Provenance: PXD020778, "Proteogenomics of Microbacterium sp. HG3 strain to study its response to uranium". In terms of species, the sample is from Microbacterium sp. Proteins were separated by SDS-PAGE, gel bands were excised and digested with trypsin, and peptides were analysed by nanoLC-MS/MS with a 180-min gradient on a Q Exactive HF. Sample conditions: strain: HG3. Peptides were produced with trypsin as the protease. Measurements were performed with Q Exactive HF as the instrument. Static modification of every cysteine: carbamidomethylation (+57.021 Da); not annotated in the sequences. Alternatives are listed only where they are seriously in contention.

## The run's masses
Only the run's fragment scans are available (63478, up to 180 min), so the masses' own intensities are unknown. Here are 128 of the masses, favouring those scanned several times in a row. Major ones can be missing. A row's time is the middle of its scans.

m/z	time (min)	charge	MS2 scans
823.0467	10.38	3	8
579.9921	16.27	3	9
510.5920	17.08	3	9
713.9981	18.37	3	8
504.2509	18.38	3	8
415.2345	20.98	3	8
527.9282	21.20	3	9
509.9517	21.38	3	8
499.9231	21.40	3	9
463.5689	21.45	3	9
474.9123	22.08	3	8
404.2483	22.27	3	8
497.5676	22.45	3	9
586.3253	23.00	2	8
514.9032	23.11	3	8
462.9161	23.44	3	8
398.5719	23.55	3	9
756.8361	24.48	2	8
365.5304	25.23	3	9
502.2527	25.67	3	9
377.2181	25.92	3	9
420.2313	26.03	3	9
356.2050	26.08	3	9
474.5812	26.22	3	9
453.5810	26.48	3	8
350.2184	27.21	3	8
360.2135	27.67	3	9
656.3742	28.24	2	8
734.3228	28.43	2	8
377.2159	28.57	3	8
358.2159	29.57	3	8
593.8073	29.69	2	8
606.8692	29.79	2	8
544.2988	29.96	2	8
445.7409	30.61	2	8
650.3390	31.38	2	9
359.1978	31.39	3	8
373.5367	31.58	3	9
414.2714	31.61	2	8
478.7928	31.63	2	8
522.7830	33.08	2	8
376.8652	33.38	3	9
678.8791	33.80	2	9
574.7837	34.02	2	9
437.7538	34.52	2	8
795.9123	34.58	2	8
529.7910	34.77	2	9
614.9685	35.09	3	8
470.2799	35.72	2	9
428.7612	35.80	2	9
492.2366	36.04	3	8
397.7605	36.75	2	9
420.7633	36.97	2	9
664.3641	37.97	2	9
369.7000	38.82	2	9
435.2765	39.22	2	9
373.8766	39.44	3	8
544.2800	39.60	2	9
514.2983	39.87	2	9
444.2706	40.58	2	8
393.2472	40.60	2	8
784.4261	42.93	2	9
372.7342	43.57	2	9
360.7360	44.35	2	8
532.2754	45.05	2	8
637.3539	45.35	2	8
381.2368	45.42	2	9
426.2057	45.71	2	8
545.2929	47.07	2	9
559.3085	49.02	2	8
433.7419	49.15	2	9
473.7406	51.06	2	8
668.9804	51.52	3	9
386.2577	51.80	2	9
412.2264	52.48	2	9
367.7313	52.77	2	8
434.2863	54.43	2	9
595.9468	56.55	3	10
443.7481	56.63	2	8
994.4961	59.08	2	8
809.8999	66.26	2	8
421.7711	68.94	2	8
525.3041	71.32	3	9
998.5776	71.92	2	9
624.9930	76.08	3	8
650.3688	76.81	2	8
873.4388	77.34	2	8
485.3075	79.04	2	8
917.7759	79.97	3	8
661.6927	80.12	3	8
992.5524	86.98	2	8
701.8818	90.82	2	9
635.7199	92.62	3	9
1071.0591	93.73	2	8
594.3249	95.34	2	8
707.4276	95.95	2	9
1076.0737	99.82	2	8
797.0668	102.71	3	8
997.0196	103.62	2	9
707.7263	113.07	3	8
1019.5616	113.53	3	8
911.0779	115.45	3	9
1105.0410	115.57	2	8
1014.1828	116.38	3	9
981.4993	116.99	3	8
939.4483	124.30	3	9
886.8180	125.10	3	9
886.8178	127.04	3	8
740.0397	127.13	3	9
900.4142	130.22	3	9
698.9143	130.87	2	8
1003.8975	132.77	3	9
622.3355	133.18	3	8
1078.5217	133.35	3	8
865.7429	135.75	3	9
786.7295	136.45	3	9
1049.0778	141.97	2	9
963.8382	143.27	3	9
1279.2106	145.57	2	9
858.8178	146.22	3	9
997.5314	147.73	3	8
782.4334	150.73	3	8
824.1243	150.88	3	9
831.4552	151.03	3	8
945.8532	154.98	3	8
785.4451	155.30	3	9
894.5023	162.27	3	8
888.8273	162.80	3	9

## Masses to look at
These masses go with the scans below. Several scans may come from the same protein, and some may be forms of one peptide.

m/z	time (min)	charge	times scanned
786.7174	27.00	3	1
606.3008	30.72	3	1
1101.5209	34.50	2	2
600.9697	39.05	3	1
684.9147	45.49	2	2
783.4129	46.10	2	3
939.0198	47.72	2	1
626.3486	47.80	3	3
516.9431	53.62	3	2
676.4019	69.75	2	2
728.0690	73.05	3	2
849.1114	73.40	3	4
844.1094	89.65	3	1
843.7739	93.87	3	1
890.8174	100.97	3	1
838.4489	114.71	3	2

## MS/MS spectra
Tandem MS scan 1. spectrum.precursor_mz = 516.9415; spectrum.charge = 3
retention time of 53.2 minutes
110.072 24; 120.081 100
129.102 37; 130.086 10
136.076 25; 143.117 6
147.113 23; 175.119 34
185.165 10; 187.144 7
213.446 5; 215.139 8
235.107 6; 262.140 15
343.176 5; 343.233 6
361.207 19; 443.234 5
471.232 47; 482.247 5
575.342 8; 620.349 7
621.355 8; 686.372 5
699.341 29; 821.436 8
Assignments: 147.11 -> y1; 262.14 -> y2; 361.21 -> y3; 575.34 -> y5; 343.18 -> b3; 471.23 -> b4; 699.34 -> b6; 129.10 -> y1-H2O; 130.09 -> y1-NH3; 686.37 -> y6-NH3; 443.23 -> a4; 187.14 -> internal-TI-CO; 215.14 -> internal-TI; 120.08 -> imm F
Putative IDs:
1. RGEQIDFQTIVDK (99%)

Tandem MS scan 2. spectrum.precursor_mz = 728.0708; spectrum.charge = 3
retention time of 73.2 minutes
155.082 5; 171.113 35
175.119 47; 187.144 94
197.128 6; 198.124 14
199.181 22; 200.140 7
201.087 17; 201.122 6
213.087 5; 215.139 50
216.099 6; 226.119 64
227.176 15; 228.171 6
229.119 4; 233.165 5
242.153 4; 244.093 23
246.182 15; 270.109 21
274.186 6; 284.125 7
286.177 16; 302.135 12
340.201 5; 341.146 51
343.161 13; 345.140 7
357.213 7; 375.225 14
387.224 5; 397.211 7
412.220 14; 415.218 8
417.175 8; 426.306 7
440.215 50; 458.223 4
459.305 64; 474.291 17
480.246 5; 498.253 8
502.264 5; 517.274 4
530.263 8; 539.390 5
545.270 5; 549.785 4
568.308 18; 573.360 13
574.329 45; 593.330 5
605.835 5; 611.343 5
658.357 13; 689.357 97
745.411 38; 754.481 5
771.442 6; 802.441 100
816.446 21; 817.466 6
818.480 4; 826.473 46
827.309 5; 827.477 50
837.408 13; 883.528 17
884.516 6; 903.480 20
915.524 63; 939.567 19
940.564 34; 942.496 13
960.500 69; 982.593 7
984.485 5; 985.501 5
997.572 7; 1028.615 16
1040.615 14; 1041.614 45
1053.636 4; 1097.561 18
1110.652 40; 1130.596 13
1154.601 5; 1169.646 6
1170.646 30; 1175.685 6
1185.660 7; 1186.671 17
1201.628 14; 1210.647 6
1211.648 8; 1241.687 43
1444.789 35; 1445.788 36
Assignments: 175.12 -> y1; 274.19 -> y2; 459.31 -> y4; 574.33 -> y5; 689.36 -> y6; 802.44 -> y7; 915.52 -> y8; 1028.62 -> y9; 1175.69 -> y10; 1444.79 -> y13; 171.11 -> b2; 1154.60 -> b11; 827.48 -> y15-H2O 2+; 817.47 -> b8-H2O; 270.11 -> internal-PGD; 341.15 -> internal-PQD; 343.16 -> internal-QDV; 417.18 -> internal-PGDF; 440.22 -> internal-PQDV; 530.26 -> internal-PGDFL; 568.31 -> internal-PQDVK; 1445.79 -> y13 isotope
Putative IDs:
1. GLPQDVKPGDFLLIDDGKVR (99%)
Protein: Pyruvate kinase (pyk, A0AAD4A091, Microbacterium maritypicum)
Likely also present: AKLILTNEVAGLGSAGDVVEVK, 3+, precursor 728.42. Ions: 200.14 -> b2; 246.18 -> y2; 375.23 -> y3; 426.31 -> b4; 474.29 -> y4; 539.39 -> b5; 573.36 -> y5; 745.41 -> y7; 754.48 -> b7; 816.45 -> y8; 883.53 -> b8; 903.48 -> y9; 960.50 -> y10; 982.59 -> b9; 1053.64 -> b10; 1110.65 -> b11

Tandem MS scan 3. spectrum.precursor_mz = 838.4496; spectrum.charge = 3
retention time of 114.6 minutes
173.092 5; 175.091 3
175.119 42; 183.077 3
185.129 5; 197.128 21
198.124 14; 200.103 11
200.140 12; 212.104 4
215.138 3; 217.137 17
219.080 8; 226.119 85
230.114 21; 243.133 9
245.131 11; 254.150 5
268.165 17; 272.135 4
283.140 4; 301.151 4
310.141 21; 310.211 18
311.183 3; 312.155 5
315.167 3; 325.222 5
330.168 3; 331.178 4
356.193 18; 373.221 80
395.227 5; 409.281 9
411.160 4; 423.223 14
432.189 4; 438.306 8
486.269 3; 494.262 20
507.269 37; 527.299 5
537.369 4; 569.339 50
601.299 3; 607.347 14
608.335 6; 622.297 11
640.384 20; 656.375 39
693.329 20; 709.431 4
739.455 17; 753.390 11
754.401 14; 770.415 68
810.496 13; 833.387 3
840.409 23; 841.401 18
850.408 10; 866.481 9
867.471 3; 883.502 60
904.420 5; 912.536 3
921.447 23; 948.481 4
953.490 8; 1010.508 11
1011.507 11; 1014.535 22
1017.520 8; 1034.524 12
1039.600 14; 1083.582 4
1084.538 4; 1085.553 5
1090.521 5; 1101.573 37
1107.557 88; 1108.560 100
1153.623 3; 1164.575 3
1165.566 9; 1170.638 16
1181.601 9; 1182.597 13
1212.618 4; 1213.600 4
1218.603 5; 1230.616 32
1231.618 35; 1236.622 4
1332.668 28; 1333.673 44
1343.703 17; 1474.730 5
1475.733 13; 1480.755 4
Assignments: 175.12 -> y1; 373.22 -> y3; 569.34 -> y5; 656.38 -> y6; 770.42 -> y7; 883.50 -> y8; 1014.54 -> y9; 1101.57 -> y10; 1230.62 -> y11; 1343.70 -> y12; 1474.73 -> y13; 331.18 -> b3; 527.30 -> b5; 640.38 -> b6; 739.46 -> b7; 810.50 -> b8; 1039.60 -> b10; 1170.64 -> b11; 356.19 -> y3-NH3; 753.39 -> y7-NH3; 866.48 -> y8-NH3; 1083.58 -> y10-H2O; 1084.54 -> y10-NH3; 1212.62 -> y11-H2O; 1213.60 -> y11-NH3; 1153.62 -> b11-NH3; 175.09 -> a2; 283.14 -> internal-ATQ-H2O; 301.15 -> internal-ATQ; 310.21 -> internal-PVI; 312.16 -> internal-LES-H2O; 315.17 -> internal-INS; 325.22 -> internal-KPV; 330.17 -> internal-LES; 395.23 -> internal-PVPT; 409.28 -> internal-PVIV; 432.19 -> internal-ATQM; 438.31 -> internal-KPVI; 1231.62 -> y11 isotope
Putative IDs:
1. MAKPVIVATQMLESMINSPVPTR (99%)
Protein: Pyruvate kinase (pyk, A0AAD4A091, Microbacterium maritypicum)
Likely also present: AQGGNPPDIAIFPQPGLFADFANR, 3+, precursor 838.42. Ions: 200.10 -> b2; 507.27 -> y4; 622.30 -> b7; 693.33 -> y6; 850.41 -> b9; 921.45 -> b10; 953.49 -> y8; 1010.51 -> y9; 1034.52 -> b11; 1107.56 -> y10; 1181.60 -> b12; 1332.67 -> y12

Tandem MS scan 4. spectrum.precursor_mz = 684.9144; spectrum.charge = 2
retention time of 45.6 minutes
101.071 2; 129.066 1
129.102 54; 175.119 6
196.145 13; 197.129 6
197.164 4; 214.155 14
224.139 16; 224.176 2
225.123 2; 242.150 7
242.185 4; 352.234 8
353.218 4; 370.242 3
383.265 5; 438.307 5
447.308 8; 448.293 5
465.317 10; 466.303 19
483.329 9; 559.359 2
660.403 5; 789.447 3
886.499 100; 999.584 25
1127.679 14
Assignments: 175.12 -> y1; 559.36 -> y5; 660.40 -> y6; 789.45 -> y7; 886.50 -> y8; 999.58 -> y9; 1127.68 -> y10; 242.15 -> b2; 370.24 -> b3; 483.33 -> b4; 224.14 -> b2-H2O; 225.12 -> b2-NH3; 352.23 -> b3-H2O; 353.22 -> b3-NH3; 465.32 -> b4-H2O; 466.30 -> b4-NH3; 101.07 -> a1; 214.16 -> a2; 242.19 -> internal-LK
Putative IDs:
1. QLKLPETTVIAR (99%)

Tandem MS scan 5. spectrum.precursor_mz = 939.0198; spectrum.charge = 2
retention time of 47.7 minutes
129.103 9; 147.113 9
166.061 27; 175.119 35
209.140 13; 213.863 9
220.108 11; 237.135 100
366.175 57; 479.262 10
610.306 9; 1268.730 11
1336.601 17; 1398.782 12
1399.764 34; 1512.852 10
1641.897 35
Assignments: 147.11 -> y1; 1398.78 -> y13; 237.14 -> b2; 366.18 -> b3; 479.26 -> b4; 610.31 -> b5; 129.10 -> y1-H2O; 1641.90 -> b15-H2O; 209.14 -> a2
Putative IDs:
1. VHEIMAEEGVRVPVIAK (90%)
Protein: Pyruvate kinase (pyk, A0AAD4A091, Microbacterium maritypicum)

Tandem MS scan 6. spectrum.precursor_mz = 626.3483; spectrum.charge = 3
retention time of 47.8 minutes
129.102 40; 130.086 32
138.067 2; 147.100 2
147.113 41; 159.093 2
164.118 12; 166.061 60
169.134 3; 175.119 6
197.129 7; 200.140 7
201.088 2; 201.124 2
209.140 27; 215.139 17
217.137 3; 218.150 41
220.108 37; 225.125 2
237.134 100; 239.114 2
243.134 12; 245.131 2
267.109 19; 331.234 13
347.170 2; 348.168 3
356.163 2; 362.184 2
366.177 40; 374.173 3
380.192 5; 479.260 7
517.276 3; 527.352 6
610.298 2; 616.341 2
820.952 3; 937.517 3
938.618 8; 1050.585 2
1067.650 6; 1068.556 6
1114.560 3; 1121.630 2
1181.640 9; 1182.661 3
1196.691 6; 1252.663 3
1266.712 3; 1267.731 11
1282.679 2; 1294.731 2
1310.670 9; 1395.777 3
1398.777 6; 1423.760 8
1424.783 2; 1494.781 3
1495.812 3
The same neutral mass as scan 5, in a different charge state and at about the same time. Recurring here: scan 5's b2, b3, b4, b5, y1 and y13.
Assignments: 147.11 -> y1; 218.15 -> y2; 331.23 -> y3; 527.35 -> y5; 938.62 -> y9; 1067.65 -> y10; 1196.69 -> y11; 1267.73 -> y12; 1398.78 -> y13; 820.95 -> y15 2+; 237.13 -> b2; 366.18 -> b3; 479.26 -> b4; 610.30 -> b5; 129.10 -> y1-H2O; 130.09 -> y1-NH3; 200.14 -> y2-H2O; 201.12 -> y2-NH3; 348.17 -> b3-H2O; 209.14 -> a2; 169.13 -> internal-VP-CO; 197.13 -> internal-VP; 201.09 -> internal-AE; 215.14 -> internal-EI-CO; 217.14 -> internal-IM-CO; 225.13 -> internal-EI-H2O; 239.11 -> internal-HE-CO; 243.13 -> internal-EI; 245.13 -> internal-IM; 267.11 -> internal-HE; 356.16 -> internal-EIM-H2O; 362.18 -> internal-HEI-H2O; 374.17 -> internal-EIM; 380.19 -> internal-HEI
Putative IDs:
1. VHEIMAEEGVRVPVIAK (99%)
Protein: Pyruvate kinase (pyk, A0AAD4A091, Microbacterium maritypicum)

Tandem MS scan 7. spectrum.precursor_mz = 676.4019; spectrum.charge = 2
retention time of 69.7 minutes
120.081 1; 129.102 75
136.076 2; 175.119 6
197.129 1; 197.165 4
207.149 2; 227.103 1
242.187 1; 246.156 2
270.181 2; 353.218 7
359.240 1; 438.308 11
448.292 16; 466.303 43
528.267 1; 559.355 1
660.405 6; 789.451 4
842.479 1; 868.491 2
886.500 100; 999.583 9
Relative to scan 4, this peptide measures about 17.03 Da lighter. Shared peaks include scan 4's y1, y5, y6, y7, y8 and y9. Moved by the same mass: that scan's b3 to 353.22, b4 to 466.30.
Assignments: 175.12 -> y1; 246.16 -> y2; 359.24 -> y3; 559.36 -> y5; 660.41 -> y6; 789.45 -> y7; 886.50 -> y8; 999.58 -> y9; 353.22 -> b3; 466.30 -> b4; 868.49 -> y8-H2O; 448.29 -> b4-H2O; 197.13 -> a2; 438.31 -> a4; 227.10 -> internal-PE; 242.19 -> internal-LK; 528.27 -> internal-PETTV
Putative IDs:
1. (pyro)-QLKLPETTVIAR (99%)

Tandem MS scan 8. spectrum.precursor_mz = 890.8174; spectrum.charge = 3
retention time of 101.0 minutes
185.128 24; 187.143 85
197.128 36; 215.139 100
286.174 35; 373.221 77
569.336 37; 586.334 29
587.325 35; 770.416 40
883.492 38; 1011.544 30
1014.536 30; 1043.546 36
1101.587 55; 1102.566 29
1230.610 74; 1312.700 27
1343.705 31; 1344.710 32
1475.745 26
Assignments: 373.22 -> y3; 569.34 -> y5; 770.42 -> y7; 883.49 -> y8; 1014.54 -> y9; 1101.59 -> y10; 1230.61 -> y11; 1343.71 -> y12; 1043.55 -> y19 2+; 197.13 -> internal-PV; 1344.71 -> y12 isotope
Putative IDs:
1. RMAKPVIVATQMLESMINSPVPTR as its M+1 isotope (90%)
Protein: Pyruvate kinase (pyk, A0AAD4A091, Microbacterium maritypicum)

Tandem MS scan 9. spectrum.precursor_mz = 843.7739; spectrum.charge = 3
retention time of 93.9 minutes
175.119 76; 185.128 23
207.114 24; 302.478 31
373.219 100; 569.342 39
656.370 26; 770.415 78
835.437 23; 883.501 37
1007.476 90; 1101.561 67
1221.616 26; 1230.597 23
Assignments: 175.12 -> y1; 373.22 -> y3; 569.34 -> y5; 656.37 -> y6; 770.42 -> y7; 883.50 -> y8; 1101.56 -> y10; 1230.60 -> y11
Putative IDs:
1. MAKPVIVATQM(ox)LESMINSPVPTR (45%)
2. M(ox)AKPVIVATQMLESMINSPVPTR (40%)
Protein: Pyruvate kinase (pyk, A0AAD4A091, Microbacterium maritypicum)

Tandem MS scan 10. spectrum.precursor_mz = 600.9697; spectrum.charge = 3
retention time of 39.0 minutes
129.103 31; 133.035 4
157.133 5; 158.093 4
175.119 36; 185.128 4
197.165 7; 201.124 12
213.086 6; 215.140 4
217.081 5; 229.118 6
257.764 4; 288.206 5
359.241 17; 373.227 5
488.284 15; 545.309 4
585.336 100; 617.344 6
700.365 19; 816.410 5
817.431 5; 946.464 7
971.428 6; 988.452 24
Assignments: 175.12 -> y1; 288.21 -> y2; 359.24 -> y3; 488.28 -> y4; 585.34 -> y5; 700.37 -> y6; 373.23 -> b3; 816.41 -> b8; 988.45 -> b10; 158.09 -> y1-NH3; 971.43 -> b10-NH3; 157.13 -> internal-AL-CO; 185.13 -> internal-AL; 201.12 -> internal-LS; 213.09 -> internal-DP; 229.12 -> internal-DI
Putative IDs:
1. KMLSNQGGGDIDPEALR (99%)

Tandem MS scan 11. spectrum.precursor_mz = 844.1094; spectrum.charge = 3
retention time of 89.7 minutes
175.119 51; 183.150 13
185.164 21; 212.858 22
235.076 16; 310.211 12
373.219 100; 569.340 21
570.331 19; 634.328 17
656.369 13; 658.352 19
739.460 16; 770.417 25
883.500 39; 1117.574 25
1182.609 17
Assignments: 175.12 -> y1; 373.22 -> y3; 569.34 -> y5; 656.37 -> y6; 770.42 -> y7; 883.50 -> y8; 1117.57 -> y10; 739.46 -> b7; 1182.61 -> y11-CH4SO; 235.08 -> internal-SM(ox); 310.21 -> internal-PVI
Putative IDs:
1. MAKPVIVATQMLESM(ox)INSPVPTR as its M+1 isotope (45%)
2. MAKPVIVATQ(deam)MLESM(ox)INSPVPTR (35%)
3. MAKPVIVATQM(ox)LESMINSPVPTR as its M+1 isotope (5%)
Protein: Pyruvate kinase (pyk, A0AAD4A091, Microbacterium maritypicum)

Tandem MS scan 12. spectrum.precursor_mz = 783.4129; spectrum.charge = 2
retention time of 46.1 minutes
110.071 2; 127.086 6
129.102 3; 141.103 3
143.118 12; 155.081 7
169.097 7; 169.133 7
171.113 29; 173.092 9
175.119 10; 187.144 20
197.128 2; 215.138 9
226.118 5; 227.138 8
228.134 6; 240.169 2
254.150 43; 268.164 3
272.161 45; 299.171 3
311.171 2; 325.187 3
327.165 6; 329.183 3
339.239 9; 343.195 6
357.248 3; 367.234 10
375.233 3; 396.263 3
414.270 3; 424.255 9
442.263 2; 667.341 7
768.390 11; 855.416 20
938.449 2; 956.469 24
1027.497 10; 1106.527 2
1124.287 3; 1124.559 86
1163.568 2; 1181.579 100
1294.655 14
Assignments: 175.12 -> y1; 375.23 -> y3; 667.34 -> y5; 768.39 -> y6; 855.42 -> y7; 956.47 -> y8; 1027.50 -> y9; 1124.56 -> y10; 1181.58 -> y11; 1294.66 -> y12; 171.11 -> b2; 272.16 -> b3; 442.26 -> b5; 938.45 -> y8-H2O; 1163.57 -> y11-H2O; 254.15 -> b3-H2O; 367.23 -> b4-H2O; 424.26 -> b5-H2O; 143.12 -> a2; 414.27 -> a5; 127.09 -> internal-GP-CO; 141.10 -> internal-PA-CO; 155.08 -> internal-GP; 169.10 -> internal-PA; 173.09 -> internal-AT; 187.14 -> internal-TL-CO; 197.13 -> internal-TL-H2O; 215.14 -> internal-TL; 226.12 -> internal-GPA; 268.16 -> internal-LGP; 327.17 -> internal-GPAT; 343.20 -> internal-ATLG
Putative IDs:
1. VATLGPATSTYETVR (99%)
Protein: Pyruvate kinase (pyk, A0AAD4A091, Microbacterium maritypicum)

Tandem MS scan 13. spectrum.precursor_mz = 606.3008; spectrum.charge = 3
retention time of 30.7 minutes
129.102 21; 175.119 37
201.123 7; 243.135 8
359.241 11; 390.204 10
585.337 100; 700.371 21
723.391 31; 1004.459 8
Compared with scan 10, this peptide measures about 15.99 Da heavier. Recurring here: that scan's y1, y3, y5 and y6. Moved by the same mass: that scan's b10 to 1004.46.
Assignments: 175.12 -> y1; 359.24 -> y3; 585.34 -> y5; 700.37 -> y6; 1004.46 -> b10; 201.12 -> internal-LS
Putative IDs:
1. KM(ox)LSNQGGGDIDPEALR (90%)

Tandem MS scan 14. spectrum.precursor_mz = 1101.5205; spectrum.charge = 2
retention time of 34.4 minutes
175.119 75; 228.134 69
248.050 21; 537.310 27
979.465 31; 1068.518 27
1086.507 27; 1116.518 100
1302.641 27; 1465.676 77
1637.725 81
Assignments: 175.12 -> y1; 979.47 -> y8; 1116.52 -> y9; 1465.68 -> y12; 1637.73 -> y14; 228.13 -> b2; 1086.51 -> b10; 1068.52 -> b10-H2O
Putative IDs:
1. LNLSHGDYSVHENNYANVR (90%)
Protein: Pyruvate kinase (pyk, A0AAD4A091, Microbacterium maritypicum)

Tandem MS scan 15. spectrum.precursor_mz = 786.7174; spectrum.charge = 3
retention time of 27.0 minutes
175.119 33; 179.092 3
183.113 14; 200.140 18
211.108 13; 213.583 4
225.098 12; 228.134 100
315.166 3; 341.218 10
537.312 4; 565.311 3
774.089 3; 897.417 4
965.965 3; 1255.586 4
Assignments: 175.12 -> y1; 897.42 -> y15 2+; 228.13 -> b2; 341.22 -> b3; 565.31 -> b5; 1255.59 -> y10-NH3; 211.11 -> b2-NH3; 200.14 -> a2; 537.31 -> a5; 225.10 -> internal-SH; 315.17 -> internal-NLS
Putative IDs:
1. LNLSHGDYSVHENNYANVRR (90%)
Protein: Pyruvate kinase (pyk, A0AAD4A091, Microbacterium maritypicum)

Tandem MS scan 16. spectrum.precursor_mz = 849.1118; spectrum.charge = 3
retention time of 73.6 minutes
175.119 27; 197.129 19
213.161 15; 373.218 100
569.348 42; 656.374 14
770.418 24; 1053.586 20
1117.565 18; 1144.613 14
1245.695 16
Assignments: 175.12 -> y1; 373.22 -> y3; 569.35 -> y5; 656.37 -> y6; 770.42 -> y7; 1117.57 -> y10; 197.13 -> internal-PV; 213.16 -> internal-VI
Putative IDs:
1. MAKPVIVATQM(ox)LESM(ox)INSPVPTR (45%)
2. M(ox)AKPVIVATQMLESM(ox)INSPVPTR (40%)
Protein: Pyruvate kinase (pyk, A0AAD4A091, Microbacterium maritypicum)

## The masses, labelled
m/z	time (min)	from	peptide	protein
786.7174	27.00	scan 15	LNLSHGDYSVHENNYANVRR	pyk
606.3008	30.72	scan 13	KM(ox)LSNQGGGDIDPEALR	-
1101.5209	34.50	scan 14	LNLSHGDYSVHENNYANVR	pyk
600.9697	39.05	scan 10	KMLSNQGGGDIDPEALR	-
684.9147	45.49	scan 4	QLKLPETTVIAR	-
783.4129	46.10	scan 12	VATLGPATSTYETVR	pyk
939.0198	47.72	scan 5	VHEIMAEEGVRVPVIAK	pyk
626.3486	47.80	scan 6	VHEIMAEEGVRVPVIAK	pyk
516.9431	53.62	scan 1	RGEQIDFQTIVDK	-
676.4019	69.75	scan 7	(pyro)-QLKLPETTVIAR	-
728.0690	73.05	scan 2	GLPQDVKPGDFLLIDDGKVR	pyk
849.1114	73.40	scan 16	MAKPVIVATQM(ox)LESM(ox)INSPVPTR (site uncertain)	pyk
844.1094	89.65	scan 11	MAKPVIVATQMLESM(ox)INSPVPTR as its M+1 isotope (modification uncertain)	pyk
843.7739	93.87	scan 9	MAKPVIVATQM(ox)LESMINSPVPTR (site uncertain)	pyk
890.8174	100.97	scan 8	RMAKPVIVATQMLESMINSPVPTR as its M+1 isotope	pyk
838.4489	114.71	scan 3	MAKPVIVATQMLESMINSPVPTR	pyk

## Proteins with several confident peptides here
- Scans 2, 3, 5, 6, 8, 9, 11, 12, 14, 15 and 16: 7 peptides of Pyruvate kinase (pyk, A0AAD4A091, Microbacterium maritypicum). These scans cover residues 7-21, 33-52, 110-129, 201-217 and 266-289 of its 482 residues.